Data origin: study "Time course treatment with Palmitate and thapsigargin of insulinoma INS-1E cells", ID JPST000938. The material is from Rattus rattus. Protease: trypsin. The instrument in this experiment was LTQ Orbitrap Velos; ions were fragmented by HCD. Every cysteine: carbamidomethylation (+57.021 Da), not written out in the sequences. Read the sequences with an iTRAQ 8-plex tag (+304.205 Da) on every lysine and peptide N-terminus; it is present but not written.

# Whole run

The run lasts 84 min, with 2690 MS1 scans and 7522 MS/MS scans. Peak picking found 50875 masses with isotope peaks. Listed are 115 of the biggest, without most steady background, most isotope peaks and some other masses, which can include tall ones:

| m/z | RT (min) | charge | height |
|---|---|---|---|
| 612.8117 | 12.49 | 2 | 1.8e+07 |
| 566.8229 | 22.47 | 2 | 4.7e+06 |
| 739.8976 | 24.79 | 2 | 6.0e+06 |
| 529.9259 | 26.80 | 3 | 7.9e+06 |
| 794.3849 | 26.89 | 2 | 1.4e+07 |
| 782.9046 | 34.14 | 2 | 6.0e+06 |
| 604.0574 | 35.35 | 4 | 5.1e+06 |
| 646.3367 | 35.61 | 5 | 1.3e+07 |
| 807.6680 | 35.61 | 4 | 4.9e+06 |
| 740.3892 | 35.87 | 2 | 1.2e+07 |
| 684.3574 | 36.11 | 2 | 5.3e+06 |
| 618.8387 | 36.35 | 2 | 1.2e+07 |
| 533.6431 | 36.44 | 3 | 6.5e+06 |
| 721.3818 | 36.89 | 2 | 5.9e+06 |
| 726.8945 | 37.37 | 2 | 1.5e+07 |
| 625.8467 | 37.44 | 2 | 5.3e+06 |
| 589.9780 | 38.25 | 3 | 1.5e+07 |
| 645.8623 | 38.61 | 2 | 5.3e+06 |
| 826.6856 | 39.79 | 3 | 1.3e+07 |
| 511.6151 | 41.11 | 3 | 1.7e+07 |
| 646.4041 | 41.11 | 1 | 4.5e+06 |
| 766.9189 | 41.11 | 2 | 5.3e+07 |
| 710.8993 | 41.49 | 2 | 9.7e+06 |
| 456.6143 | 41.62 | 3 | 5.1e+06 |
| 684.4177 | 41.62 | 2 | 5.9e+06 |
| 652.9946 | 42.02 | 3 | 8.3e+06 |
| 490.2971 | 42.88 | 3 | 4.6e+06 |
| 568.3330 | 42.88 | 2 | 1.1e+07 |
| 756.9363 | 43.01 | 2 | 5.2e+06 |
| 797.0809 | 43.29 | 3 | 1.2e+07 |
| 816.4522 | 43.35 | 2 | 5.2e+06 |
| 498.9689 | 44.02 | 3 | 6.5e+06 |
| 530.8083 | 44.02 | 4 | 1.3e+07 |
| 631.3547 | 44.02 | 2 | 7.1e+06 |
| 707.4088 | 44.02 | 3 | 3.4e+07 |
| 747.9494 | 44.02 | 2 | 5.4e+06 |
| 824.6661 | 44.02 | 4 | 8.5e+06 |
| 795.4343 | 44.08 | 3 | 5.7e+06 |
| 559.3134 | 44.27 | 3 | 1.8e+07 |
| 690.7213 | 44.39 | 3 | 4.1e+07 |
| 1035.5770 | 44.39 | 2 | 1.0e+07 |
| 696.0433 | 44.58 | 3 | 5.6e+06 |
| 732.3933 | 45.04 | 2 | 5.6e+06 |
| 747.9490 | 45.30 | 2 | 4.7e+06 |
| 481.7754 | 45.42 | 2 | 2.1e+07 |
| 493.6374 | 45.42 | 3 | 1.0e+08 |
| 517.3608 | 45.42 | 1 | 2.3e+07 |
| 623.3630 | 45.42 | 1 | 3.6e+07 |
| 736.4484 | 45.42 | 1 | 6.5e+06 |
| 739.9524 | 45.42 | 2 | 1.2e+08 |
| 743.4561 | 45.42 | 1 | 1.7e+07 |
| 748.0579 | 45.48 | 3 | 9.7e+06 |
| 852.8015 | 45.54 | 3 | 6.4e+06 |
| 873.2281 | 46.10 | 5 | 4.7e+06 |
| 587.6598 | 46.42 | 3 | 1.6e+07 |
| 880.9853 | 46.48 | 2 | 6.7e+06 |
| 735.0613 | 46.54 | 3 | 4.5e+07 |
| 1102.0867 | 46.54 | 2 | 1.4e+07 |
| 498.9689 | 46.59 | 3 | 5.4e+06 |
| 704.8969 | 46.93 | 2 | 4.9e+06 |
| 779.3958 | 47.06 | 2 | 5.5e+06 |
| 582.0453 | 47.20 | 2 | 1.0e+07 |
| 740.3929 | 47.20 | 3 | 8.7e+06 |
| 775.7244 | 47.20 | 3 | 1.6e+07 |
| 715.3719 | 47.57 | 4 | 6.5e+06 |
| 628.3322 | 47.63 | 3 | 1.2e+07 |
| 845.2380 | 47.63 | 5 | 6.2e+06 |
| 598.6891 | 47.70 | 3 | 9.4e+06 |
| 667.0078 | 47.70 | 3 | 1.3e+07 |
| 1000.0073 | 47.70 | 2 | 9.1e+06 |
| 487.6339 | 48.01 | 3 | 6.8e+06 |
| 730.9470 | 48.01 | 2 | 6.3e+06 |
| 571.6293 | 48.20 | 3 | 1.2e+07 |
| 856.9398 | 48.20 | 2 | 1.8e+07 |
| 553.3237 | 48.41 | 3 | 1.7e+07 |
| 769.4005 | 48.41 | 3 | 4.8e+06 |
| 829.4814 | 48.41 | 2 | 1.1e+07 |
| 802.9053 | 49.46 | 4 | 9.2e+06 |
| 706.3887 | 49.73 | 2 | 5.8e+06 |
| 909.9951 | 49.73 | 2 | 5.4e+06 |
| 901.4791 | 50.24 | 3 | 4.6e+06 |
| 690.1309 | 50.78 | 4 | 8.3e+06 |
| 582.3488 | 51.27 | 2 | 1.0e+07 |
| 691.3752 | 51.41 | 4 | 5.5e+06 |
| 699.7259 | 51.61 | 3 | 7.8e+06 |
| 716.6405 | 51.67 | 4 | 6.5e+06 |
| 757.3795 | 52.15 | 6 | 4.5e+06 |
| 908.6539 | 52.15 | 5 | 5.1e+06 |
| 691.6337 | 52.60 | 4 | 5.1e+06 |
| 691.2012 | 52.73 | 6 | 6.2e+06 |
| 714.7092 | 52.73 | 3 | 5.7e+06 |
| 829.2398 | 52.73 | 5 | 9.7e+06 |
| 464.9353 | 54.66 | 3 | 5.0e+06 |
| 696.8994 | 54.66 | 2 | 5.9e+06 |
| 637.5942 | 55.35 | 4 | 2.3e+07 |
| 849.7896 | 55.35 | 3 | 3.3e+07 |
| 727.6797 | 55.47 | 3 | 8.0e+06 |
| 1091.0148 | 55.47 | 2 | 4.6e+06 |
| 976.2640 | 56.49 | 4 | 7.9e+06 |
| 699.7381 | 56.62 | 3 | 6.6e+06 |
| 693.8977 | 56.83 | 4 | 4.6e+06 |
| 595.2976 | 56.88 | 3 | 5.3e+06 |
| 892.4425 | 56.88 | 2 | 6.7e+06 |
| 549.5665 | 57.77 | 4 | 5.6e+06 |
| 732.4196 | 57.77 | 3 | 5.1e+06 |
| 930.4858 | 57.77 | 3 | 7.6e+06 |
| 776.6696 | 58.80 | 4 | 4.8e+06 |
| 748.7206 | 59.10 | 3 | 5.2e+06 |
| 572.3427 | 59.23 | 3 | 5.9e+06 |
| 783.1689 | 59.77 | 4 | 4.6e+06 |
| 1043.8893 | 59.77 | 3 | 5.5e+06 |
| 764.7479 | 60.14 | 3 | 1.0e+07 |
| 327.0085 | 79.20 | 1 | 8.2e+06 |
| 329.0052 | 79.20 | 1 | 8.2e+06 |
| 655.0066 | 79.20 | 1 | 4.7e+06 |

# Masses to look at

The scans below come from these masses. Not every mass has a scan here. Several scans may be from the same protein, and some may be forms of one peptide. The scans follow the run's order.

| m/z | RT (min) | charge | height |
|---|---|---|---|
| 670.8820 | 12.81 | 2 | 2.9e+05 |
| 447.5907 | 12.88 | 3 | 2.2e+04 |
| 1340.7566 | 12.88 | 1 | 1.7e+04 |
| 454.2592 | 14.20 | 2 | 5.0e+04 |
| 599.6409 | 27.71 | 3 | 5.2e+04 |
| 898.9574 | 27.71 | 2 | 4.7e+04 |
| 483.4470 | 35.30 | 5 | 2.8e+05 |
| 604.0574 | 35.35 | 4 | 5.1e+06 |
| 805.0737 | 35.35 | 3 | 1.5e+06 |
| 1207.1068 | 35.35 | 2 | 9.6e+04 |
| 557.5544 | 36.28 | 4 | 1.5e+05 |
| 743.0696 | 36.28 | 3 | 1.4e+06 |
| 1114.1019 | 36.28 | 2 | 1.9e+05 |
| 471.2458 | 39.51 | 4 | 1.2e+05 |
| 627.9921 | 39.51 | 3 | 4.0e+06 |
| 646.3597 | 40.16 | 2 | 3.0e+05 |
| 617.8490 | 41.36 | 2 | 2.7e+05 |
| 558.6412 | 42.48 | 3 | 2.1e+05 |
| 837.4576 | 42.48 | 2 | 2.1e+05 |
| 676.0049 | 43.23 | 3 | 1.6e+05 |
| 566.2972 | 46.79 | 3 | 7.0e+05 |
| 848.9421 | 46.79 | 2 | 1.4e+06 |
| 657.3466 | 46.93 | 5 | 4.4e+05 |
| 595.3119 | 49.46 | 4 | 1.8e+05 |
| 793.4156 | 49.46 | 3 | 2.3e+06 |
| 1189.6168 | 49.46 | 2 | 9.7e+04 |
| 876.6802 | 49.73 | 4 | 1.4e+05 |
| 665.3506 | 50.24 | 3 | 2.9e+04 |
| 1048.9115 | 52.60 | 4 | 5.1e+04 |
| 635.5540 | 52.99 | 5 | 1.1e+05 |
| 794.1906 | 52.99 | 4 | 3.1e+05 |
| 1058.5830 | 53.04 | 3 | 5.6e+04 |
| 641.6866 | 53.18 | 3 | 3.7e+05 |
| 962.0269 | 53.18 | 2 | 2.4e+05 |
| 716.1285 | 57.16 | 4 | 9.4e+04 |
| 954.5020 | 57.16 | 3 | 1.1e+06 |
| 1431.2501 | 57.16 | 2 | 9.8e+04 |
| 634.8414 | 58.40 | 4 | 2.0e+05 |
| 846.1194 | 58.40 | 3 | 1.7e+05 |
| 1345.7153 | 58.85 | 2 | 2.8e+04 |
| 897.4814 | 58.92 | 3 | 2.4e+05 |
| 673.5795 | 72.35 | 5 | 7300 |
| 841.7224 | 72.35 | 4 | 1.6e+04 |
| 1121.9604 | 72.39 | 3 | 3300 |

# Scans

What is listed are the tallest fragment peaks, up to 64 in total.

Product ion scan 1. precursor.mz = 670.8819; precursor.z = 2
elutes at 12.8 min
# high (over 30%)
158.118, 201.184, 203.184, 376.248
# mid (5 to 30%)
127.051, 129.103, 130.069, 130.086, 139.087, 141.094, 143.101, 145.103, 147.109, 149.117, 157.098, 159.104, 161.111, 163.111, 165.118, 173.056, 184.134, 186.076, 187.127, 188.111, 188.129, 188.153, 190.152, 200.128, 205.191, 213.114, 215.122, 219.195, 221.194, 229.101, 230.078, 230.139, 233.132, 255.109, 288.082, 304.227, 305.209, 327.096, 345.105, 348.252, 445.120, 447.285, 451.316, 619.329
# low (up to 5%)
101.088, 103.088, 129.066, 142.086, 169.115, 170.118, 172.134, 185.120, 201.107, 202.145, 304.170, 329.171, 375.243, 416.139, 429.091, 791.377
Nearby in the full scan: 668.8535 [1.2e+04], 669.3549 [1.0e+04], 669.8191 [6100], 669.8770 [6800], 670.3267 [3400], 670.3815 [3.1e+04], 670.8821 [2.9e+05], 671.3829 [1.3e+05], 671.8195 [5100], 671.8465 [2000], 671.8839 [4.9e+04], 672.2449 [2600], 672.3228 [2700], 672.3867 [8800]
Peptide: AAGDGDVK (fairly confident, 90%)
Protein: Membrane-associated progesterone receptor component 2 (Pgrmc2, Q5XIU9, Rattus norvegicus)
Ions assigned: b1 at 376.248, tag ion at 305.209, b2 at 447.285, y1 at 451.316, a1 at 348.252, b4 at 619.329, b6 at 791.377

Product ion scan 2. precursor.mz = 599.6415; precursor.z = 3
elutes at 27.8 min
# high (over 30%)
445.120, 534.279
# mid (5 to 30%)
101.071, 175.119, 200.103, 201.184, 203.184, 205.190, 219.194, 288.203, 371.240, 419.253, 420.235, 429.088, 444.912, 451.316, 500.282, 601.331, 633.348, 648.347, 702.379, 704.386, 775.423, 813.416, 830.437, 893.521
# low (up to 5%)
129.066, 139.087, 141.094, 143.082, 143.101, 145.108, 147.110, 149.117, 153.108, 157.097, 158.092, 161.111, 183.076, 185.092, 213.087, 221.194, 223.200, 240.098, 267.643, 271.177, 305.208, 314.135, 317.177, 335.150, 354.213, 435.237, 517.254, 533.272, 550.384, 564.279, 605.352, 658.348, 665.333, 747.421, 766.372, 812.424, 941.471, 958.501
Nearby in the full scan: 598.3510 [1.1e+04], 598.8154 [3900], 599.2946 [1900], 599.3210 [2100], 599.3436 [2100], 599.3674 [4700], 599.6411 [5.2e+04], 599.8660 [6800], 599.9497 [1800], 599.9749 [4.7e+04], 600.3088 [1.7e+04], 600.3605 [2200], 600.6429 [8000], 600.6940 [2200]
Peptide: NDVAAQQTTEM(+15.99)LR (confident, 99%)
Protein: RanBP-type and C3HC4-type zinc finger-containing protein 1 (Rbck1, Q62921, Rattus norvegicus)
Ions assigned: b2 at 534.279, b3 at 633.348, b4 at 704.386, y6-CH4SO at 702.379, b1 at 419.253, y1 at 175.119, y5-CH4SO at 601.331, imm. Q at 101.071, y7-CH4SO at 830.437, y3-CH4SO at 371.240, y2 at 288.203, y4-CH4SO at 500.282, b5 at 775.423, a3 at 605.352, tag ion at 305.208, y1-NH3 at 158.092, y2-NH3 at 271.177, y5 at 665.333, a5 at 747.421, y4 at 564.279, y3 at 435.237, y8-CH4SO at 958.501, y6 at 766.372, b2-NH3 at 517.254

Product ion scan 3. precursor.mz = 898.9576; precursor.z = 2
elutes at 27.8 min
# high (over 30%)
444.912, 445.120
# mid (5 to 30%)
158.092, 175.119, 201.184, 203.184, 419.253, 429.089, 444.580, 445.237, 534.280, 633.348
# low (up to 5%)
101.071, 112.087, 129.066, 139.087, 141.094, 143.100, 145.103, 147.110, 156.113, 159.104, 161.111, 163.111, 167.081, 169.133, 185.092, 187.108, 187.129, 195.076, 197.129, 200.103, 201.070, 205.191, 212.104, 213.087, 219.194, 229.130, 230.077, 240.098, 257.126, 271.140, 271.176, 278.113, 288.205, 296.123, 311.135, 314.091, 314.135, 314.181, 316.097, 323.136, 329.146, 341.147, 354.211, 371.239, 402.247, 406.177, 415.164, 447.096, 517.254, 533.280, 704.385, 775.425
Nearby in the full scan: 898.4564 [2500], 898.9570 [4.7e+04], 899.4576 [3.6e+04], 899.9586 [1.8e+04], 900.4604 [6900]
Same neutral mass as scan 2, in a different charge state and at about the same time. Shared peaks include that scan's b1, b2, b3, b4, b5, y1 and y2.
Peptide: NDVAAQQTTEM(+15.99)LR (confident, 99%)
Protein: RanBP-type and C3HC4-type zinc finger-containing protein 1 (Rbck1, Q62921, Rattus norvegicus)
Ions assigned: b2 at 534.280, y1 at 175.119, b1 at 419.253, y1-NH3 at 158.092, b3 at 633.348, y2 at 288.205, y3-CH4SO at 371.239, imm. Q at 101.071, b4 at 704.385, y2-NH3 at 271.176, b2-NH3 at 517.254, imm. R-NH3 at 112.087, b5 at 775.425, int(AAQ) at 271.140

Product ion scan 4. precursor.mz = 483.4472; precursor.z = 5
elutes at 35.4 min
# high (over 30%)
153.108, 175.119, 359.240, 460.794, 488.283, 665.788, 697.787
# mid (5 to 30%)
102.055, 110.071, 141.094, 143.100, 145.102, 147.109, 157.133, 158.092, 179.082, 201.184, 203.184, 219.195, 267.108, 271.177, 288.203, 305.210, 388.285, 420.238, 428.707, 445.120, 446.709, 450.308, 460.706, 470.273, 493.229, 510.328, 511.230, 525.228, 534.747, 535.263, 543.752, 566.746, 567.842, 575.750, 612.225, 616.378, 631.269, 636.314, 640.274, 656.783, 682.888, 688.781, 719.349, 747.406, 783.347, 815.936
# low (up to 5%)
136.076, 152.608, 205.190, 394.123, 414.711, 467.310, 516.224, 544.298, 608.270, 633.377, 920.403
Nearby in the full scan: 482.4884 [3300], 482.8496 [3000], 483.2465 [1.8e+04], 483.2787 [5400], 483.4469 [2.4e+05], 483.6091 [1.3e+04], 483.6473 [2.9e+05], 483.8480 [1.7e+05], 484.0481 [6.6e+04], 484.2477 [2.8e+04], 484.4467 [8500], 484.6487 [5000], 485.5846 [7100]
Peptide: DDTM(+15.99)HETEDVKEAIR (confident, 99%)
Protein: Cytochrome b-c1 complex subunit 7 (Uqcrb, K3W4V0, Rattus norvegicus)
Ions assigned: y4 at 488.283, y5++ at 460.794, b9++ at 697.787, y1 at 175.119, y3 at 359.240, imm. H at 110.071, b6++ at 525.228, b2 at 535.263, b1 at 420.238, b5++ at 460.706, b4 at 783.347, tag ion at 305.210, y6++ at 510.328, b9-H2O++ at 688.781, b7++ at 575.750, y2 at 288.203, b4-CH4SO at 719.349, y4-H2O at 470.273, y7++ at 567.842, b7-H2O++ at 566.746, b8++ at 640.274, imm. E at 102.055, y10++ at 747.406, y9++ at 682.888, y2-NH3 at 271.177, y1-NH3 at 158.092, b3 at 636.314, int(HE) at 267.108, b8-H2O++ at 631.269, y11++ at 815.936, b5 at 920.403, y11+++ at 544.298, b6-H2O++ at 516.224, int(KEA) at 633.377

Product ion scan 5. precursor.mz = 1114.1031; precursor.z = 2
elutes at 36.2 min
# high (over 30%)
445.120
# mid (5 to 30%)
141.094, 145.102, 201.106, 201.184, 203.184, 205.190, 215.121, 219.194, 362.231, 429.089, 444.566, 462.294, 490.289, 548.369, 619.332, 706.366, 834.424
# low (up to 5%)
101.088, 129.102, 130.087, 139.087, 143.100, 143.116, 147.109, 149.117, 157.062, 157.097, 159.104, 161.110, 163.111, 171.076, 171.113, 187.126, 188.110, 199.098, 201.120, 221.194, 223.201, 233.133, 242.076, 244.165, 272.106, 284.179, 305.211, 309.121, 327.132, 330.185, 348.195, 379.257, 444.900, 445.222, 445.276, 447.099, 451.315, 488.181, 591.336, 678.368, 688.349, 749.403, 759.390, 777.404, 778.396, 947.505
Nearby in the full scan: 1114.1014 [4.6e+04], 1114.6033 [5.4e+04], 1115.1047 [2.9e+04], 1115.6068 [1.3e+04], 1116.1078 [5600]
Peptide: GQESAGIVTSDGSSVPK (confident, 99%)
Protein: Amidophosphoribosyltransferase (Ppat, P35433, Rattus norvegicus)
Ions assigned: b1 at 362.231, b2 at 490.289, b6 at 834.424, a2 at 462.294, b3 at 619.332, y2 at 548.369, b4 at 706.366, y1 at 451.315, b4-H2O at 688.349, b5 at 777.404, tag ion at 305.211, a5 at 749.403, a4 at 678.368, b5-H2O at 759.390, b7 at 947.505, b5 isotope at 778.396

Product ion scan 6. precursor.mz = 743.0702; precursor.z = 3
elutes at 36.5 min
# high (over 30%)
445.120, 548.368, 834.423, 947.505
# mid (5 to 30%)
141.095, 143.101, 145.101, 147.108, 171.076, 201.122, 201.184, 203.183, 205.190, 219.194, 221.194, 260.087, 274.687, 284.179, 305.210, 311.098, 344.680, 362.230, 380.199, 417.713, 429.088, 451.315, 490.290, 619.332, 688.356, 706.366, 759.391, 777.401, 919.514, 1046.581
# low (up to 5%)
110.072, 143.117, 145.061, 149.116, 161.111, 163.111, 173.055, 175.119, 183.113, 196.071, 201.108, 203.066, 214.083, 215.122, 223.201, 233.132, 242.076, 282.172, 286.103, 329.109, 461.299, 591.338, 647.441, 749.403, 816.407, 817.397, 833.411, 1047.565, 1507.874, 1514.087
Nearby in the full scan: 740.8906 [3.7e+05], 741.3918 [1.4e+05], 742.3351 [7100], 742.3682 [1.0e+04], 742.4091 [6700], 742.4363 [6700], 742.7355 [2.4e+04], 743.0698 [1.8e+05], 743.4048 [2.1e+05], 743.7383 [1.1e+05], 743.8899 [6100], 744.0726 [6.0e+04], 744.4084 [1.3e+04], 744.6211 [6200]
The same neutral mass as scan 5, in a different charge state and at about the same time. Recurring here: that scan's b2, b3, b4, b5, b6, b7, y1 and y2.
Peptide: GQESAGIVTSDGSSVPK (confident, 99%)
Protein: Amidophosphoribosyltransferase (Ppat, P35433, Rattus norvegicus)
Ions assigned: b6 at 834.423, y2 at 548.368, b7 at 947.505, y1 at 451.315, b5 at 777.401, a7 at 919.514, b3 at 619.332, b2 at 490.290, y2++ at 274.687, b4 at 706.366, b1 at 362.230, b8 at 1046.581, tag ion at 305.210, int(VT) at 201.122, int(SDG) at 260.087, b4-H2O at 688.356, b5-H2O at 759.391, a5 at 749.403, int(SD) at 203.066, int(SDG-H2O) at 242.076, int(VT-H2O) at 183.113, b6-H2O at 816.407, y3 at 647.441, int(GS) at 145.061, int(DG) at 173.055, b6-NH3 at 817.397

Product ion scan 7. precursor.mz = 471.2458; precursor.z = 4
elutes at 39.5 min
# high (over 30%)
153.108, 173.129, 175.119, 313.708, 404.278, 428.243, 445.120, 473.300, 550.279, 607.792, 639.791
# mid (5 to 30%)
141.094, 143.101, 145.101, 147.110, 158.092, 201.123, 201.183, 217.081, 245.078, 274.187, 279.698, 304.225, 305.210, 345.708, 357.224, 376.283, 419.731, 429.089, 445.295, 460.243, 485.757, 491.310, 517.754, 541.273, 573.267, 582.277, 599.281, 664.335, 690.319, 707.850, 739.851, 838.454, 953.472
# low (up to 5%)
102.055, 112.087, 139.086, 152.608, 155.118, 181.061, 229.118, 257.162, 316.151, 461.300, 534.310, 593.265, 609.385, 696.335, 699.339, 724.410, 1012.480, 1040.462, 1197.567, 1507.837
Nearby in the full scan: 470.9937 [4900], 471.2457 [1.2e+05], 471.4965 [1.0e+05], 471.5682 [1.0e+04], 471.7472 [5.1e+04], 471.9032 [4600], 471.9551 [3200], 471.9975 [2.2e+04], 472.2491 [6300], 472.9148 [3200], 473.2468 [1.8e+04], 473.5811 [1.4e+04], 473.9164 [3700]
Peptide: VSLDEDNDRLM(+15.99)VR (confident, 99%)
Protein: Seizure 6-like protein 2 (Sez6l2, A6I9J3, Rattus norvegicus)
Ions assigned: y10-CH4SO++ at 607.792, b1 at 404.278, y7-CH4SO++ at 428.243, y9-CH4SO++ at 550.279, y5-CH4SO++ at 313.708, b2-H2O at 473.300, y10++ at 639.791, y1 at 175.119, y12-CH4SO++ at 707.850, b2 at 491.310, y8-CH4SO++ at 485.757, tag ion at 305.210, y9++ at 582.277, y5++ at 345.708, y12++ at 739.851, y11-CH4SO++ at 664.335, y7++ at 460.243, y3-CH4SO at 357.224, a1 at 376.283, y2 at 274.187, y1-NH3 at 158.092, y8++ at 517.754, y9-H2O++ at 573.267, int(SLD) at 316.151, y2-NH3 at 257.162, y11++ at 696.335, y4 at 534.310, imm. E at 102.055, imm. R-NH3 at 112.087

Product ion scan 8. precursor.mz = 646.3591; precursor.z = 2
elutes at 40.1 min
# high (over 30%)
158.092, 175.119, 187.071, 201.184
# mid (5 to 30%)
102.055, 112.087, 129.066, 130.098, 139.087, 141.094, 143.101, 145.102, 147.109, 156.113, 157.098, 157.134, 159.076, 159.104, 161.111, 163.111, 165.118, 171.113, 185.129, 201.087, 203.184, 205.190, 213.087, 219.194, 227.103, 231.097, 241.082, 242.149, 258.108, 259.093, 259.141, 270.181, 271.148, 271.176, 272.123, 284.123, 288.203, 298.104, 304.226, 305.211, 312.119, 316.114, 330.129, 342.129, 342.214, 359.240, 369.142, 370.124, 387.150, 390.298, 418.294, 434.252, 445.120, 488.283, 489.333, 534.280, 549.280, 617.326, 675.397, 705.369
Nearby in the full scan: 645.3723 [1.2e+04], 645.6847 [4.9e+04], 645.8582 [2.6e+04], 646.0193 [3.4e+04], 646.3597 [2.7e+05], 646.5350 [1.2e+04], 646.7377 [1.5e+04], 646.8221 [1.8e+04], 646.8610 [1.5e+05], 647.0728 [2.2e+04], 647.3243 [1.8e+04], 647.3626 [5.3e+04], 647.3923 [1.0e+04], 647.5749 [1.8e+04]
Peptide: LAGEEEALR (confident, 99%)
Protein: RanBP-type and C3HC4-type zinc finger-containing protein 1 (Rbck1, Q62921, Rattus norvegicus)
Ions assigned: y1 at 175.119, y1-NH3 at 158.092, imm. E at 102.055, b1 at 418.294, y3 at 359.240, y2-NH3 at 271.176, int(AGE) at 258.108, imm. R-NH3 at 112.087, int(GEE) at 316.114, int(EEA-H2O) at 312.119, y4 at 488.283, tag ion at 305.211, int(EEA) at 330.129, int(GEE-H2O) at 298.104, y2 at 288.203, a1 at 390.298, y5 at 617.326, int(AGEE) at 387.150, y3-NH3 at 342.214, b4 at 675.397, b2 at 489.333

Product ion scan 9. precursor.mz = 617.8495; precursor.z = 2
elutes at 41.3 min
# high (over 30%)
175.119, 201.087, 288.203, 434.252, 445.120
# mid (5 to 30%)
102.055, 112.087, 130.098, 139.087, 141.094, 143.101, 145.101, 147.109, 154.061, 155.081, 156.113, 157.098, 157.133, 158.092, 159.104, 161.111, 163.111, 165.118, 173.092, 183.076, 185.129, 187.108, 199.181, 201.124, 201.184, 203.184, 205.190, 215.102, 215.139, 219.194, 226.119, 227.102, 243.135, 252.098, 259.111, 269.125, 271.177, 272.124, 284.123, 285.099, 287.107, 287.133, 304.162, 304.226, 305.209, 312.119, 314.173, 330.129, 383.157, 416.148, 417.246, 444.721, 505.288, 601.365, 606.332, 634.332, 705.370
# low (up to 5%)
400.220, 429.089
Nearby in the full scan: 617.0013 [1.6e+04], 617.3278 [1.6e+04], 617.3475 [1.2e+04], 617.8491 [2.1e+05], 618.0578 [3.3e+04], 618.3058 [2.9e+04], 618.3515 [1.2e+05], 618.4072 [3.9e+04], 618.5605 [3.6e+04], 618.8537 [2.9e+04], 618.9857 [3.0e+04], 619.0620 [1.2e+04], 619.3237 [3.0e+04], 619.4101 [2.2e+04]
Peptide: EAEALIER (confident, 99%)
Protein: Vacuolar protein sorting-associated protein 52 homolog (Vps52, O55166, Rattus norvegicus)
Ions assigned: y1 at 175.119, b1 at 434.252, b3 at 634.332, int(AEA) at 272.124, y1-NH3 at 158.092, imm. E at 102.055, b2 at 505.288, imm. R-NH3 at 112.087, y2-NH3 at 287.133, b4 at 705.370, y2 at 304.162, int(EAL) at 314.173, y5 at 601.365, y3 at 417.246, a3 at 606.332, tag ion at 305.209, y3-NH3 at 400.220

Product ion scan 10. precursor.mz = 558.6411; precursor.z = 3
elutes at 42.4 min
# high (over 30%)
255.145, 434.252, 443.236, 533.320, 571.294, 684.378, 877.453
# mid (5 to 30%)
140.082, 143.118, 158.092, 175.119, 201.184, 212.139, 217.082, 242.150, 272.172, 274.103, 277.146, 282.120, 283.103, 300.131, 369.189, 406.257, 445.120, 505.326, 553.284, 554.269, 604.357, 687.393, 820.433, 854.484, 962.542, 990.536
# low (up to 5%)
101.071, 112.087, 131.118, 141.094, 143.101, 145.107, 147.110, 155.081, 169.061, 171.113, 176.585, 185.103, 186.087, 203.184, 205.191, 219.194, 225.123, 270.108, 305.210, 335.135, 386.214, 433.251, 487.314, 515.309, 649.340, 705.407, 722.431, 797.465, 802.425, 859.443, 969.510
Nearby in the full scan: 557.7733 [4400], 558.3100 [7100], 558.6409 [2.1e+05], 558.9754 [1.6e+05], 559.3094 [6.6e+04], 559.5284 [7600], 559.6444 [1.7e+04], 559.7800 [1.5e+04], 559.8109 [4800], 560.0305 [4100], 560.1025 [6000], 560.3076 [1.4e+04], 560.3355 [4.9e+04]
Peptide: EVATDGLLQGNPR (confident, 99%)
Protein: peptidylprolyl isomerase (Fkbp15, A0A8I6A7U0, Rattus norvegicus)
Ions assigned: b1 at 434.252, b2 at 533.320, y4 at 443.236, y2-NH3 at 255.145, y5 at 571.294, y6 at 684.378, b6 at 877.453, b3 at 604.357, y2 at 272.172, y5-NH3 at 554.269, y1 at 175.119, b5 at 820.433, a2 at 505.326, b7 at 990.536, y3-NH3 at 369.189, a1 at 406.257, int(LQ) at 242.150, int(TDG) at 274.103, y8 at 854.484, y1-NH3 at 158.092, int(TD) at 217.082, a7 at 962.542, int(QGN) at 300.131, int(VA-CO) at 143.118, b4-H2O at 687.393, imm. Q at 101.071, y3 at 386.214, int(QG) at 186.087, b2-H2O at 515.309, b4 at 705.407, tag ion at 305.210, b5-H2O at 802.425, imm. R-NH3 at 112.087, b6-H2O at 859.443, int(VA) at 171.113, y9 at 969.510, y7 at 797.465

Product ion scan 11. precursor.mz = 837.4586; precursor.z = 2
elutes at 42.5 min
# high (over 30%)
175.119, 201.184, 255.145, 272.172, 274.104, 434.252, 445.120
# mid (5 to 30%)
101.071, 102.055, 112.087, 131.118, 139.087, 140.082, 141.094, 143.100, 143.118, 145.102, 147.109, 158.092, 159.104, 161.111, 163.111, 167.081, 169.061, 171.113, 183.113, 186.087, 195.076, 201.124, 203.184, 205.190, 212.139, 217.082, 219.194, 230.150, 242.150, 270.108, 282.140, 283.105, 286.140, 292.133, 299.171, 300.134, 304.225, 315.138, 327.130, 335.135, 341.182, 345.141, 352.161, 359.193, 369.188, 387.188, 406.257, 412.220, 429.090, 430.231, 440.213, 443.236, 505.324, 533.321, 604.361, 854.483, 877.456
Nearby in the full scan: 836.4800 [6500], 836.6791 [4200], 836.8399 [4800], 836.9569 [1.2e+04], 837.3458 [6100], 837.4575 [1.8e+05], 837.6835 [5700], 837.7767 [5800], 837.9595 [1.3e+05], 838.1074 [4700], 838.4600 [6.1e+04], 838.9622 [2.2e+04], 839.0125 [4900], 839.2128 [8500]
Same neutral mass as scan 10, at another charge and at about the same time. Shared peaks include that scan's b1, b2, b3, b6, y1, y2, y4 and y8.
Peptide: EVATDGLLQGNPR (confident, 99%)
Protein: peptidylprolyl isomerase (Fkbp15, A0A8I6A7U0, Rattus norvegicus)
Ions assigned: b1 at 434.252, y2-NH3 at 255.145, y1 at 175.119, y2 at 272.172, int(TDG) at 274.104, y1-NH3 at 158.092, b2 at 533.321, int(DGL) at 286.140, y8 at 854.483, y3-NH3 at 369.188, imm. R-NH3 at 112.087, a1 at 406.257, int(ATDG) at 345.141, y4 at 443.236, int(LQG) at 299.171, b3 at 604.361, a2 at 505.324, int(VATD) at 387.188, int(QGN) at 300.134, imm. Q at 101.071, b6 at 877.456, imm. E at 102.055

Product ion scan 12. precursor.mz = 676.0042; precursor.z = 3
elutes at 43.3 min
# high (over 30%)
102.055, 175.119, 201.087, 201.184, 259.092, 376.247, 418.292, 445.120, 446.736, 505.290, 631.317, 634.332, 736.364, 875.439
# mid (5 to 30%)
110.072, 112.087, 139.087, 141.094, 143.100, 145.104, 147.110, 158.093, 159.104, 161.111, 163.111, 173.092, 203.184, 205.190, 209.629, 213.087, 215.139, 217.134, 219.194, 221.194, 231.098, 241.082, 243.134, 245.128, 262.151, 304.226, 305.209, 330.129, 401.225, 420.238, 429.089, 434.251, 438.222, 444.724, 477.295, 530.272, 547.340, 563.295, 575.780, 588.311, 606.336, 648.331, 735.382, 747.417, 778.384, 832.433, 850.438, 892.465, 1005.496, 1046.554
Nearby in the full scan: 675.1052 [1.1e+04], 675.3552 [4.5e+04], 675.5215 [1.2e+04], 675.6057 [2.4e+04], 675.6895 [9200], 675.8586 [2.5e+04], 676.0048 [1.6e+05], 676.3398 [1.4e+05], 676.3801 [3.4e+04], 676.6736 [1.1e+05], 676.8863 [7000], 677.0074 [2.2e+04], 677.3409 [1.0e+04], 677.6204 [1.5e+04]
Peptide: AEELEEEPFTERSR (confident, 99%)
Protein: Thyroid hormone receptor-associated protein 3 (Thrap3, Q5M7V8, Rattus norvegicus)
Ions assigned: b3 at 634.332, y7++ at 446.736, imm. E at 102.055, y1 at 175.119, b1 at 376.247, b2 at 505.290, y7-NH3 at 875.439, y5-NH3 at 631.317, int(EE) at 259.092, y6-NH3 at 778.384, b4 at 747.417, y2 at 262.151, int(EE-H2O) at 241.082, int(TE) at 231.098, imm. R-NH3 at 112.087, a3 at 606.336, int(EL) at 243.134, y2-NH3 at 245.128, tag ion at 305.209, y3++ at 209.629, int(EL-CO) at 215.139, y7 at 892.465, y3-NH3 at 401.225, y1-NH3 at 158.093, int(TE-H2O) at 213.087, b6 at 1005.496, y7-NH3++ at 438.222, a2 at 477.295, y9++ at 575.780, y4-NH3 at 530.272, y5 at 648.331

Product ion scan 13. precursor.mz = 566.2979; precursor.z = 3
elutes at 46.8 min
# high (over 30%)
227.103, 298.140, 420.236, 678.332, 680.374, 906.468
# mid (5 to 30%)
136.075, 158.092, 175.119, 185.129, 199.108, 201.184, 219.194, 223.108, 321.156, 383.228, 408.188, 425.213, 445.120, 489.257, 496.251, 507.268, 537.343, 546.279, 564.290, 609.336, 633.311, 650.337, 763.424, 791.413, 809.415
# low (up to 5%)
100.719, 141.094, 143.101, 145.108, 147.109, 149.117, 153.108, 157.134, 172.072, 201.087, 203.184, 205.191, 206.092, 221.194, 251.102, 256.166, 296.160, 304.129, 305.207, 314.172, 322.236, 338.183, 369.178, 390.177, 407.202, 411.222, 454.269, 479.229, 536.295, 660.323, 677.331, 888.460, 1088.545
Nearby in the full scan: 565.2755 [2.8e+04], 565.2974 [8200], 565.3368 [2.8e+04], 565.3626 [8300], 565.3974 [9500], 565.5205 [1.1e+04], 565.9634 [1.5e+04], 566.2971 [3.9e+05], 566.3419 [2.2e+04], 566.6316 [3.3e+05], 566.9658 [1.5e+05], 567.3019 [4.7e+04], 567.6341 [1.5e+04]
Peptide: DSGNIPEAIASYR (confident, 99%)
Protein: UDP-N-acetylglucosamine--peptide N-acetylglucosaminyltransferase 110 kDa subunit (Ogt, P56558, Rattus norvegicus)
Ions assigned: b4 at 678.332, b1 at 420.236, y8 at 906.468, int(PEA) at 298.140, int(PE) at 227.103, y6 at 680.374, int(PE-CO) at 199.108, y1 at 175.119, y7 at 809.415, b3 at 564.290, y4 at 496.251, a4 at 650.337, b5 at 791.413, y5 at 609.336, b2 at 507.268, y2-NH3 at 321.156, a5 at 763.424, y1-NH3 at 158.092, imm. Y at 136.075, int(SY-CO) at 223.108, y3 at 425.213, b2-H2O at 489.257, y3-NH3 at 408.188, b3-H2O at 546.279, int(AI) at 185.129, int(IPEA) at 411.222, y4-NH3 at 479.229, int(AI-CO) at 157.134, b4-H2O at 660.323, int(EA) at 201.087, y2 at 338.183, int(SY) at 251.102, b6 at 888.460, tag ion at 305.207, y3-H2O at 407.202, int(AIA) at 256.166, int(GN) at 172.072, a3 at 536.295, b8 at 1088.545, int(EAI) at 314.172, y5-H2O++ at 296.160

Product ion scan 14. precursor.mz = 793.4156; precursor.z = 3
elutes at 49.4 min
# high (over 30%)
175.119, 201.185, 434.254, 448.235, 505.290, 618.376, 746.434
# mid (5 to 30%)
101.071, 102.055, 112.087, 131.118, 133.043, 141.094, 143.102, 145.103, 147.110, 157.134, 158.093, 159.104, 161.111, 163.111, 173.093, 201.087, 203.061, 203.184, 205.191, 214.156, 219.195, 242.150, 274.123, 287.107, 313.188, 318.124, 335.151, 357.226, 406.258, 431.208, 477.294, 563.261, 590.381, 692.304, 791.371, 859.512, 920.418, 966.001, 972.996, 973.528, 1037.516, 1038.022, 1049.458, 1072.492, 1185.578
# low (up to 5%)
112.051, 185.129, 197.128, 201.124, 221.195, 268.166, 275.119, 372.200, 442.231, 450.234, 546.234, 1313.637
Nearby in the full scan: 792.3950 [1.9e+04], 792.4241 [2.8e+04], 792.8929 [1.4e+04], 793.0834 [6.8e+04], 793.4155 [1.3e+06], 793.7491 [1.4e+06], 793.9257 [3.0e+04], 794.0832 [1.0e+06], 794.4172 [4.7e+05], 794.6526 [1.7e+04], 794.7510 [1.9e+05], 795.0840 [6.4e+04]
Peptide: EAIQLVNTREEVEDLCR (confident, 99%)
Protein: Delta-1-pyrroline-5-carboxylate synthase (Aldh18a1, A0A8I6AAN3, Rattus norvegicus)
Ions assigned: y3 at 448.235, y1 at 175.119, b1 at 434.254, b2 at 505.290, b4 at 746.434, b3 at 618.376, y2-NH3 at 318.124, int(IQ) at 242.150, y4 at 563.261, y1-NH3 at 158.093, imm. Q at 101.071, int(AIQ) at 313.188, imm. C(cam) at 133.043, y2 at 335.151, y6 at 791.371, imm. R-NH3 at 112.087, y8 at 1049.458, y7 at 920.418, b5 at 859.512, a1 at 406.258, y16++ at 972.996, y5 at 692.304, y3-NH3 at 431.208, a2 at 477.294, int(AI-CO) at 157.134, int(LC) at 274.123, int(IQ-CO) at 214.156, b14++ at 966.001, a3 at 590.381, imm. E at 102.055, int(NTR) at 372.200, int(AI) at 185.129, y4-NH3 at 546.234

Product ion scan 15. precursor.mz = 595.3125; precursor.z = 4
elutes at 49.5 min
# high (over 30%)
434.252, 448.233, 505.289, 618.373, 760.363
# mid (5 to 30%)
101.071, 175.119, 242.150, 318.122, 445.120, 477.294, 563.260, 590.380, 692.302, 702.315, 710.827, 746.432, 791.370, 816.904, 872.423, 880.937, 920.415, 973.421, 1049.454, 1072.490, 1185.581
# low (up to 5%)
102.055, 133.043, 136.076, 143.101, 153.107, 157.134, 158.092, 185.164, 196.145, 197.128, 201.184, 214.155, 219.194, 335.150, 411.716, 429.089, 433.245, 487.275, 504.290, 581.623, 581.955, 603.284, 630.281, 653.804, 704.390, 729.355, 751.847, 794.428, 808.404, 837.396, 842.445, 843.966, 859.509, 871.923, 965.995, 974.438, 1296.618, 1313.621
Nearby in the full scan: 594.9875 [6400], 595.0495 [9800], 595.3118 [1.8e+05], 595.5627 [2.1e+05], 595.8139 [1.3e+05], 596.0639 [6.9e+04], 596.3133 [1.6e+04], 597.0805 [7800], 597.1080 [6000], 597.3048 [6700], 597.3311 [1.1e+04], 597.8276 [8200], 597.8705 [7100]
Same neutral mass as scan 14, at another charge and at about the same time. Recurring here: that scan's y1, y2, y3, y4, y5, y6, y7 and y8.
Peptide: EAIQLVNTREEVEDLCR (confident, 99%)
Protein: Delta-1-pyrroline-5-carboxylate synthase (Aldh18a1, A0A8I6AAN3, Rattus norvegicus)
Ions assigned: b2 at 505.289, b1 at 434.252, y3 at 448.233, y12++ at 760.363, b3 at 618.373, y13++ at 816.904, y11++ at 710.827, b4 at 746.432, y1 at 175.119, y14++ at 880.937, y14-NH3++ at 872.423, imm. Q at 101.071, y5 at 692.302, y2-NH3 at 318.122, y4 at 563.260, a2 at 477.294, y6 at 791.370, a3 at 590.380, y11-NH3++ at 702.315, y8 at 1049.454, int(IQ) at 242.150, y7 at 920.415, b14++ at 965.995, y2 at 335.150, y10++ at 653.804, b11++ at 794.428, int(IQ-CO) at 214.155, b5 at 859.509, imm. C(cam) at 133.043, y12-NH3++ at 751.847, imm. E at 102.055, b12++ at 843.966, y14-H2O++ at 871.923, y9++ at 603.284, y1-NH3 at 158.092, y13-NH3++ at 808.404, b2-H2O at 487.275

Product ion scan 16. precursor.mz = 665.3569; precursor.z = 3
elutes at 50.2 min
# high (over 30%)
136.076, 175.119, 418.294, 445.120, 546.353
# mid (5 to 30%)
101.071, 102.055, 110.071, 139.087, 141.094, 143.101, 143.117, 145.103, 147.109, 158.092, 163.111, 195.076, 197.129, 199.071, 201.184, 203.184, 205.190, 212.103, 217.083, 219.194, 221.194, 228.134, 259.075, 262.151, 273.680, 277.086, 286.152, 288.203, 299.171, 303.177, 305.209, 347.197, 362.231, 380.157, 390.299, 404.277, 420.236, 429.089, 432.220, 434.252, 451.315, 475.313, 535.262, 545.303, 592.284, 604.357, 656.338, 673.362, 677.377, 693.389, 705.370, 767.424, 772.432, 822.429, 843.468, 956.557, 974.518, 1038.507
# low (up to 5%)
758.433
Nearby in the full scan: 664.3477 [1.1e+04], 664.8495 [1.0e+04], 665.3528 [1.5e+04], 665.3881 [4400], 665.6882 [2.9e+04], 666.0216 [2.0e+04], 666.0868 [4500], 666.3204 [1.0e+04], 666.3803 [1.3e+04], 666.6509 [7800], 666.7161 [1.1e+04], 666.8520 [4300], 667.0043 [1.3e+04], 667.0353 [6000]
Peptide: IQM(+15.99)ESELAVQLEQR (confident, 99%)
Protein: LYST-interacting protein 8 (Cntrob, B2BKZ0, Rattus norvegicus)
Ions assigned: b1 at 418.294, b2 at 546.353, y1 at 175.119, y2 at 303.177, y7 at 843.468, y6 at 772.432, tag ion at 305.209, y5 at 673.362, y4 at 545.303, imm. E at 102.055, b6 at 1038.507, y2-NH3 at 286.152, y1-NH3 at 158.092, imm. Q at 101.071, y3 at 432.220, y5-NH3 at 656.338, a1 at 390.299, b4 at 822.429, b3 at 693.389, y8 at 956.557, int(AVQ) at 299.171, b6-CH4SO at 974.518, b4-CH4SO at 758.433

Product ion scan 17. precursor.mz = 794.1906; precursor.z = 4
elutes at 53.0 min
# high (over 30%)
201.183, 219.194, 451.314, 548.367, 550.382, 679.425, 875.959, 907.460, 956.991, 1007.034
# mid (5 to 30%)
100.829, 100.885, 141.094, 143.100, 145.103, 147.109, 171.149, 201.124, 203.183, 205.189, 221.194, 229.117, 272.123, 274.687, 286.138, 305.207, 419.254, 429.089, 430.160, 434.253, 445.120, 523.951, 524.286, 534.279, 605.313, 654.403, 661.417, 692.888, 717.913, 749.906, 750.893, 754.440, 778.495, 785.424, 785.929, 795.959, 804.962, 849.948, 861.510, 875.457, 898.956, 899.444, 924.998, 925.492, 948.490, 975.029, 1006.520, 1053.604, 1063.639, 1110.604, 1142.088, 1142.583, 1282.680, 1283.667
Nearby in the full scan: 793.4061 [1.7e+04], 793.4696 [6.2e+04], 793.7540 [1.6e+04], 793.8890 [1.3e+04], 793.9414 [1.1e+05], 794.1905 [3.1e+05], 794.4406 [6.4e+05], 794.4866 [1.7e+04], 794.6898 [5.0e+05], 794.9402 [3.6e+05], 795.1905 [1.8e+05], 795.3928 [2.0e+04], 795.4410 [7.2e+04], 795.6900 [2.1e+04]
Peptide: NGEKM(+15.99)SINAEDVVVGDLVEVK (confident, 99%)
Protein: Sodium/potassium-transporting ATPase subunit alpha-1 (Atp1a1, P06685, Rattus norvegicus)
Ions assigned: b11++ at 907.460, y1 at 451.314, b12++ at 956.991, y3 at 679.425, y2 at 550.382, b13++ isotope at 1007.034, y4 at 778.495, b8++ at 749.906, b13++ at 1006.520, b16++ isotope at 1142.583, b7++ at 692.888, b11-NH3++ at 898.956, int(VGD) at 272.123, b9++ isotope at 785.929, y3-H2O at 661.417, tag ion at 305.207, int(DL) at 229.117, int(SI) at 201.124, b9++ at 785.424, b10++ at 849.948, b16++ at 1142.088, b1 at 419.254, int(GDL) at 286.138, b11-NH3++ isotope at 899.444, b3 at 605.313, y7 at 1063.639, b12-NH3++ at 948.490, int(NAED) at 430.160

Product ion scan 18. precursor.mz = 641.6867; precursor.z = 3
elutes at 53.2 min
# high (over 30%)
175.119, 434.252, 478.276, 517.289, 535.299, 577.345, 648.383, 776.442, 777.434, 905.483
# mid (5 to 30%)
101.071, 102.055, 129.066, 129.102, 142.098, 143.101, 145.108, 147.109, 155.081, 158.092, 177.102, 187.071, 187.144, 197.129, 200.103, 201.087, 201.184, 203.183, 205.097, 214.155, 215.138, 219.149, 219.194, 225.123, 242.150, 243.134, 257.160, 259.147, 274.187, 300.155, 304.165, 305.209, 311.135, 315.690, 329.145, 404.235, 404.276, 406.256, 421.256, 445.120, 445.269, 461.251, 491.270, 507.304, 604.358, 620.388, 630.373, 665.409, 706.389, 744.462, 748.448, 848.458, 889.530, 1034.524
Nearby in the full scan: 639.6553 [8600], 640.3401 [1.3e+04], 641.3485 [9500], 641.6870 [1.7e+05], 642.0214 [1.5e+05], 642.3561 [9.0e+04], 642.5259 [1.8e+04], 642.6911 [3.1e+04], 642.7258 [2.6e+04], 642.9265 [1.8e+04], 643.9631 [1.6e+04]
Peptide: ETLQLEGAAEVGFVR (confident, 99%)
Protein: DNA mismatch repair protein Msh2 (Msh2, P54275, Rattus norvegicus)
Ions assigned: b2 at 535.299, b4 at 776.442, b1 at 434.252, b2-H2O at 517.289, b3 at 648.383, y1 at 175.119, y5 at 577.345, y9 at 905.483, y7 at 777.434, y4 at 478.276, imm. Q at 101.071, y6 at 706.389, y2-NH3 at 257.160, imm. E at 102.055, int(AE) at 201.087, b3-H2O at 630.373, a3 at 620.388, int(VGF) at 304.165, y10 at 1034.524, int(TL) at 215.138, int(LEG) at 300.155, int(TL-H2O) at 197.129, a4 at 748.448, int(LE) at 243.134, int(LQ) at 242.150, b5 at 889.530, y4-NH3 at 461.251, y2 at 274.187, int(GA) at 129.066, a2 at 507.304, int(EGAA) at 329.145, y1-NH3 at 158.092, int(GF) at 205.097, tag ion at 305.209, y3 at 421.256, y8 at 848.458, int(EG) at 187.071, int(LQ-CO) at 214.155, int(TL-CO) at 187.144, int(GAA) at 200.103, a1 at 406.256, int(LE-H2O) at 225.123, int(GF-CO) at 177.102, y3-NH3 at 404.235

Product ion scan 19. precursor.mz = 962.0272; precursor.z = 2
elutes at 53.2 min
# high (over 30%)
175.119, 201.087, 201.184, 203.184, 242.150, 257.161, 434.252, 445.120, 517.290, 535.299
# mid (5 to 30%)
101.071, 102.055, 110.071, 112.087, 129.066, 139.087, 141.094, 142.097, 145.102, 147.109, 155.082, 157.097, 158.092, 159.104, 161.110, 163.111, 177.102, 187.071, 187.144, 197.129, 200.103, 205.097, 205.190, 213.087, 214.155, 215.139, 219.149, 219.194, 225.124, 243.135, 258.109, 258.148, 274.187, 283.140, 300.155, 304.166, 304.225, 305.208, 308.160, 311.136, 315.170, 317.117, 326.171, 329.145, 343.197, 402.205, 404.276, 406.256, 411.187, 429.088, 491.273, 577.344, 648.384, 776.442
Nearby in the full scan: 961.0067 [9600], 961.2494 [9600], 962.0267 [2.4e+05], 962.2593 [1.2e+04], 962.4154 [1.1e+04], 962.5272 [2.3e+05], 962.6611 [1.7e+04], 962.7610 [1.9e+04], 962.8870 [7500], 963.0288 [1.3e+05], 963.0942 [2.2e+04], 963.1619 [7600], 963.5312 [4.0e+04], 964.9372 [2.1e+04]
Same neutral mass as scan 18, in a different charge state and at about the same time. The peaks in common include that scan's b1, b2, b3, b4, y1, y2 and y5.
Peptide: ETLQLEGAAEVGFVR (confident, 99%)
Protein: DNA mismatch repair protein Msh2 (Msh2, P54275, Rattus norvegicus)
Ions assigned: b1 at 434.252, y1 at 175.119, b2 at 535.299, b2-H2O at 517.290, y2-NH3 at 257.161, y1-NH3 at 158.092, imm. Q at 101.071, b4 at 776.442, imm. E at 102.055, int(LEG) at 300.155, y5 at 577.344, int(EGA) at 258.109, int(GAA) at 200.103, int(VGF) at 304.166, int(EGAA) at 329.145, tag ion at 305.208, b3 at 648.384, int(TLQ) at 343.197, y2 at 274.187, a1 at 406.256, imm. R-NH3 at 112.087

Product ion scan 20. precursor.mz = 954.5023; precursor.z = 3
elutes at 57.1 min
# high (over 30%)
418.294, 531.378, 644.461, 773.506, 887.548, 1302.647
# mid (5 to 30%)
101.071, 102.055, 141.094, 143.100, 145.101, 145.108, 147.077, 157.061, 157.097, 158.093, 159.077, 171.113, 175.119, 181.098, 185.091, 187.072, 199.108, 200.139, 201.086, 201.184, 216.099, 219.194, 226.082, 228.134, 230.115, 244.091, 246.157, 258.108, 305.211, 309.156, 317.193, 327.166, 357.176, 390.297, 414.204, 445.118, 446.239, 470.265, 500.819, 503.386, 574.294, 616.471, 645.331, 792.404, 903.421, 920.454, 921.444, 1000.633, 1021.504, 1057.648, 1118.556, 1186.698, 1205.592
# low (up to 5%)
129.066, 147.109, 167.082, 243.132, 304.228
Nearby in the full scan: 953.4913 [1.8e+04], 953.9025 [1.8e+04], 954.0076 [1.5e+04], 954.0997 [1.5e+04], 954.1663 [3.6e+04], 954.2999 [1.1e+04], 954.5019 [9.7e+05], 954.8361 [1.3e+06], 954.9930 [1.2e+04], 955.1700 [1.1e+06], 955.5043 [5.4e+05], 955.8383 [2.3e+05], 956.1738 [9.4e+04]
Peptide: ILLENLGEASSQPSPTQFAQEAAR (confident, 99%)
Protein: Vacuolar protein sorting 13 homolog C (Vps13c, A0A8I5ZMR7, Rattus norvegicus)
Ions assigned: b1 at 418.294, b2 at 531.378, b5 at 887.548, b3 at 644.461, y12 at 1302.647, b4 at 773.506, y7 at 792.404, y6 at 645.331, y1 at 175.119, y3 at 317.193, int(GE) at 187.072, y10 at 1118.556, int(PS-CO) at 157.097, a1 at 390.297, tag ion at 305.211, b6 at 1000.633, int(PTQ) at 327.166, y4 at 446.239, imm. E at 102.055, int(LG) at 171.113, y8 at 920.454, b7 at 1057.648, int(AS) at 159.077, imm. Q at 101.071, int(PTQ-H2O) at 309.156, y5 at 574.294, a2 at 503.386, y2 at 246.157, int(LEN) at 357.176, int(QE) at 258.108, int(EN-H2O) at 226.082, int(SQ) at 216.099, a3 at 616.471, y11 at 1205.592, int(NL-CO) at 200.139, y8-NH3 at 903.421, int(PT) at 199.108, int(ENLG) at 414.204, int(PS) at 185.091, y9 at 1021.504, b8 at 1186.698, int(PT-H2O) at 181.098, int(EA) at 201.086, y8 isotope at 921.444, int(NL) at 228.134, int(EN) at 244.091, y1-NH3 at 158.093, int(LLEN) at 470.265, int(TQ) at 230.115, int(PS-H2O) at 167.082, int(LE) at 243.132

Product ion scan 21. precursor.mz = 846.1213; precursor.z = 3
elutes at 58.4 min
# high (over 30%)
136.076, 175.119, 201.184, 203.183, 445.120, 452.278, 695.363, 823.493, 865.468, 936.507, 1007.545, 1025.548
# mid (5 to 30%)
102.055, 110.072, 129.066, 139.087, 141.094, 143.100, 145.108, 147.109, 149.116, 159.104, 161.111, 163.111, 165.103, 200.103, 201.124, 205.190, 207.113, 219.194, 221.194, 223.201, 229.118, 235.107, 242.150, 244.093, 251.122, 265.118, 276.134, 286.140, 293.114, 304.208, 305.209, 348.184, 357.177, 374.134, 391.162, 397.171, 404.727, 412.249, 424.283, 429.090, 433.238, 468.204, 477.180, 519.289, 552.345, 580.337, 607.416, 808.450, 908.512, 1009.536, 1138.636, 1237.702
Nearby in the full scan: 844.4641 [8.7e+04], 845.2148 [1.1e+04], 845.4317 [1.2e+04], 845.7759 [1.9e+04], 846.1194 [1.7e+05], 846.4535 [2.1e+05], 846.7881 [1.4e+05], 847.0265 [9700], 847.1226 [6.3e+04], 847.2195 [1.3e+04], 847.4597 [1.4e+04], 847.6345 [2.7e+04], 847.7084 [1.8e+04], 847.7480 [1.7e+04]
Peptide: FQDLGAAYEVLSDSEKR (confident, 99%)
Protein: DnaJ homolog subfamily B member 11 (Dnajb11, Q6TUG0, Rattus norvegicus)
Ions assigned: imm. Y at 136.076, b3 at 695.363, b1 at 452.278, b5 at 865.468, b7 at 1007.545, b6 at 936.507, y1 at 175.119, y4 at 823.493, y6 at 1025.548, y2 at 607.416, a1 at 424.283, y7 at 1138.636, y4++ at 412.249, int(YE) at 293.114, b2 at 580.337, int(AY-CO) at 207.113, tag ion at 305.209, int(QD) at 244.093, y2++ at 304.208, int(AY) at 235.107, b4 at 808.450, int(LS) at 201.124, int(QDL) at 357.177, y8 at 1237.702, int(DLG) at 286.140, int(DL) at 229.118, int(GAA) at 200.103, imm. E at 102.055, int(YE-CO) at 265.118, int(GA) at 129.066, a6 at 908.512, a2 at 552.345, int(LGA) at 242.150

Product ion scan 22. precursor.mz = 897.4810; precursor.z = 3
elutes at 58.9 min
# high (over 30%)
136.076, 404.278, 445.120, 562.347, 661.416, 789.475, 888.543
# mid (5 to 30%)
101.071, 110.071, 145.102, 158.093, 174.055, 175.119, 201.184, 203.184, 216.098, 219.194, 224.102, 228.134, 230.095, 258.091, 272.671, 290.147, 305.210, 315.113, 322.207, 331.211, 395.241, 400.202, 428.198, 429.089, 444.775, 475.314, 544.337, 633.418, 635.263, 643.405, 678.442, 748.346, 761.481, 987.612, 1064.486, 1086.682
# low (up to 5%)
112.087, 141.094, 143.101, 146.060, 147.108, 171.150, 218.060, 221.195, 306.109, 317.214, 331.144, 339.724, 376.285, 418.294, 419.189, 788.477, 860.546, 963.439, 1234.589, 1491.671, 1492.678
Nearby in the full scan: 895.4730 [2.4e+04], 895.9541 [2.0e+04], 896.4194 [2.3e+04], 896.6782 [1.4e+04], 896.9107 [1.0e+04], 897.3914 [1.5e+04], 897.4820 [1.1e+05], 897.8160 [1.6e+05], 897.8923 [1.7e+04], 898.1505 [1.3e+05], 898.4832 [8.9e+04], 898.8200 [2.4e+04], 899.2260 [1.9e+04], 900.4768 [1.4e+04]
Peptide: VASVQVVVIPCGITNTLSEEDR (confident, 99%)
Protein: Bifunctional glutamate/proline--tRNA ligase (Eprs1, A0A8I6GJ92, Rattus norvegicus)
Ions assigned: b5 at 789.475, b6 at 888.543, b1 at 404.278, b3 at 562.347, b4 at 661.416, y1 at 175.119, b3-H2O at 544.337, b2 at 475.314, b7 at 987.612, int(PCG) at 315.113, int(PC) at 258.091, b4-H2O at 643.405, int(PC-CO) at 230.095, y2 at 290.147, tag ion at 305.210, y9 at 1064.486, b8 at 1086.682, int(VQ) at 228.134, y5 at 635.263, y6 at 748.346, int(IPCG) at 428.198, a4 at 633.418, imm. Q at 101.071, a5 at 761.481, int(TN) at 216.098, y1-NH3 at 158.093, y11 at 1234.589, int(CG) at 218.060, a6 at 860.546, int(CGI) at 331.144, y8 at 963.439, y3 at 419.189, y13 isotope at 1492.678, imm. R-NH3 at 112.087, y13 at 1491.671, a1 at 376.285

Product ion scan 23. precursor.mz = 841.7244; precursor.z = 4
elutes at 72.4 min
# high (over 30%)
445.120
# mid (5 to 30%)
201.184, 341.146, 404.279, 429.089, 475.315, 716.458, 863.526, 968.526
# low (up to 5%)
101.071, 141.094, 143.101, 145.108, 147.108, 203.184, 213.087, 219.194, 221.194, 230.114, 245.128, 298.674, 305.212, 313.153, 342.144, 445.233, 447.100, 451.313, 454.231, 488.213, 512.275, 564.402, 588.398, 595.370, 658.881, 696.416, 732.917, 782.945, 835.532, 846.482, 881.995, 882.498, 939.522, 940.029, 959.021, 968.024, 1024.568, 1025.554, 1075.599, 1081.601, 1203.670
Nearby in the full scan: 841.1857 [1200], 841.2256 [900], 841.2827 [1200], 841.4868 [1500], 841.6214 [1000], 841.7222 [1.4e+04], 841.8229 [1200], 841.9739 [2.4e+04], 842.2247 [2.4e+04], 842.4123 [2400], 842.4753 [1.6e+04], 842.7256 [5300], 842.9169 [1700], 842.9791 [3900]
Peptide: VALQFPDQLLGDAGAVAARLEEVTGSK (confident, 99%)
Protein: 2-(3-amino-3-carboxypropyl)histidine synthase subunit 2 (Dph2, Q568Y2, Rattus norvegicus)
Ions assigned: b4 at 716.458, b5 at 863.526, int(PDQ) at 341.146, y17++ isotope at 968.526, b2 at 475.315, b1 at 404.279, y17++ at 968.024, b3 at 588.398, y15++ isotope at 882.498, y1 at 451.313, y3 at 595.370, y14++ at 846.482, y15++ at 881.995, y18++ at 1024.568, b8 at 1203.670, y4 at 696.416, b7 at 1075.599, a5 at 835.532, tag ion at 305.212, int(QFPD) at 488.213, y16++ isotope at 940.029, imm. Q at 101.071, int(PDQL) at 454.231, int(PDQ) isotope at 342.144, y11++ at 732.917, y17-H2O++ at 959.021, y16++ at 939.522

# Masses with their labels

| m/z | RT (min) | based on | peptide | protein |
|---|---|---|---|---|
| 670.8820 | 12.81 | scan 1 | AAGDGDVK | Pgrmc2 |
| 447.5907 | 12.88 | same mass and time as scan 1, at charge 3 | AAGDGDVK | Pgrmc2 |
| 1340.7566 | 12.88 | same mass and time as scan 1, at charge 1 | AAGDGDVK | Pgrmc2 |
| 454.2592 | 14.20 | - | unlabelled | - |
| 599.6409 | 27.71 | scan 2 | NDVAAQQTTEM(+15.99)LR | Rbck1 |
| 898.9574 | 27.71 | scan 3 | NDVAAQQTTEM(+15.99)LR | Rbck1 |
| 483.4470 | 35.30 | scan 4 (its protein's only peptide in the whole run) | DDTM(+15.99)HETEDVKEAIR | Uqcrb (rests on one peptide) |
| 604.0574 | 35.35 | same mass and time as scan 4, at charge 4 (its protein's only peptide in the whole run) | DDTM(+15.99)HETEDVKEAIR | Uqcrb (rests on one peptide) |
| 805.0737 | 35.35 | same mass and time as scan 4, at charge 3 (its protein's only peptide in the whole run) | DDTM(+15.99)HETEDVKEAIR | Uqcrb (rests on one peptide) |
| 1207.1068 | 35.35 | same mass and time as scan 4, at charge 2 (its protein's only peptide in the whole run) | DDTM(+15.99)HETEDVKEAIR | Uqcrb (rests on one peptide) |
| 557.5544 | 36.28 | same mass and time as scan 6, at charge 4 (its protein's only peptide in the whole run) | GQESAGIVTSDGSSVPK | Ppat (rests on one peptide) |
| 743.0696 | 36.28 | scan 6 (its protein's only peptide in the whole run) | GQESAGIVTSDGSSVPK | Ppat (rests on one peptide) |
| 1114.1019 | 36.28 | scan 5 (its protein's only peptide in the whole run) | GQESAGIVTSDGSSVPK | Ppat (rests on one peptide) |
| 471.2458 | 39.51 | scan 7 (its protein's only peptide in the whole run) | VSLDEDNDRLM(+15.99)VR | Sez6l2 (rests on one peptide) |
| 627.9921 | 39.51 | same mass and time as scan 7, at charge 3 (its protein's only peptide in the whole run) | VSLDEDNDRLM(+15.99)VR | Sez6l2 (rests on one peptide) |
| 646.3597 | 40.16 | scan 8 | LAGEEEALR | Rbck1 |
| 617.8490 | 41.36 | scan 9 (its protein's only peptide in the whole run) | EAEALIER | Vps52 (rests on one peptide) |
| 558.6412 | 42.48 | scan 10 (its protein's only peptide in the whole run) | EVATDGLLQGNPR | Fkbp15 (rests on one peptide) |
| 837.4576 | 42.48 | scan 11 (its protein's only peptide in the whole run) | EVATDGLLQGNPR | Fkbp15 (rests on one peptide) |
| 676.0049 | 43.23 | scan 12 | AEELEEEPFTERSR | Thrap3 |
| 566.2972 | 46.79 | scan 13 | DSGNIPEAIASYR | Ogt |
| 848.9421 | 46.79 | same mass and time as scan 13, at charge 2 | DSGNIPEAIASYR | Ogt |
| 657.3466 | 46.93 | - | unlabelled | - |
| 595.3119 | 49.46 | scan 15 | EAIQLVNTREEVEDLCR | Aldh18a1 |
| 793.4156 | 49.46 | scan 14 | EAIQLVNTREEVEDLCR | Aldh18a1 |
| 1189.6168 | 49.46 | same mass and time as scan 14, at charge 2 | EAIQLVNTREEVEDLCR | Aldh18a1 |
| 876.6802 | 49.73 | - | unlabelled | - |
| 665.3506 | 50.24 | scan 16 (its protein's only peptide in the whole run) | IQM(+15.99)ESELAVQLEQR | Cntrob (rests on one peptide) |
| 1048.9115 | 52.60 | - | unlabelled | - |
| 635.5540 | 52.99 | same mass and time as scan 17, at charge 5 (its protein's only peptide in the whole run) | NGEKM(+15.99)SINAEDVVVGDLVEVK | Atp1a1 (rests on one peptide) |
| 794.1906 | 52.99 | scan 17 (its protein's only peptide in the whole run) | NGEKM(+15.99)SINAEDVVVGDLVEVK | Atp1a1 (rests on one peptide) |
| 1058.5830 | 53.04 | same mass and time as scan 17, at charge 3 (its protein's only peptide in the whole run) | NGEKM(+15.99)SINAEDVVVGDLVEVK | Atp1a1 (rests on one peptide) |
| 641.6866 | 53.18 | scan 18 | ETLQLEGAAEVGFVR | Msh2 |
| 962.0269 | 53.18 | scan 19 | ETLQLEGAAEVGFVR | Msh2 |
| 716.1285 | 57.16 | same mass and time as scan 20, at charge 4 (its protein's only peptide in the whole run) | ILLENLGEASSQPSPTQFAQEAAR | Vps13c (rests on one peptide) |
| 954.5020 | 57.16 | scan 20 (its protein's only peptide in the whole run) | ILLENLGEASSQPSPTQFAQEAAR | Vps13c (rests on one peptide) |
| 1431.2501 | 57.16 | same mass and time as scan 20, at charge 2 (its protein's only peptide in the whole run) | ILLENLGEASSQPSPTQFAQEAAR | Vps13c (rests on one peptide) |
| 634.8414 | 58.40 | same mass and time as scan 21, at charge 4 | FQDLGAAYEVLSDSEKR | Dnajb11 |
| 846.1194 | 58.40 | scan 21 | FQDLGAAYEVLSDSEKR | Dnajb11 |
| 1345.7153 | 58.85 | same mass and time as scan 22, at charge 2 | VASVQVVVIPCGITNTLSEEDR | Eprs1 |
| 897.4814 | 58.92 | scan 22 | VASVQVVVIPCGITNTLSEEDR | Eprs1 |
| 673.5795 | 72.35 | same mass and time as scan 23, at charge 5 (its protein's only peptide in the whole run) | VALQFPDQLLGDAGAVAARLEEVTGSK | Dph2 (rests on one peptide) |
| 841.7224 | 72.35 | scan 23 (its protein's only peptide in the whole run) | VALQFPDQLLGDAGAVAARLEEVTGSK | Dph2 (rests on one peptide) |
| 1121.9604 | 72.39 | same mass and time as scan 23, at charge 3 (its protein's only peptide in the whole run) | VALQFPDQLLGDAGAVAARLEEVTGSK | Dph2 (rests on one peptide) |

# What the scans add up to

- Scans 2, 3 and 8: 2 peptides of RanBP-type and C3HC4-type zinc finger-containing protein 1 (Rbck1, Q62921, Rattus norvegicus). These scans cover residues 238-246 and 422-434 of its 508 residues.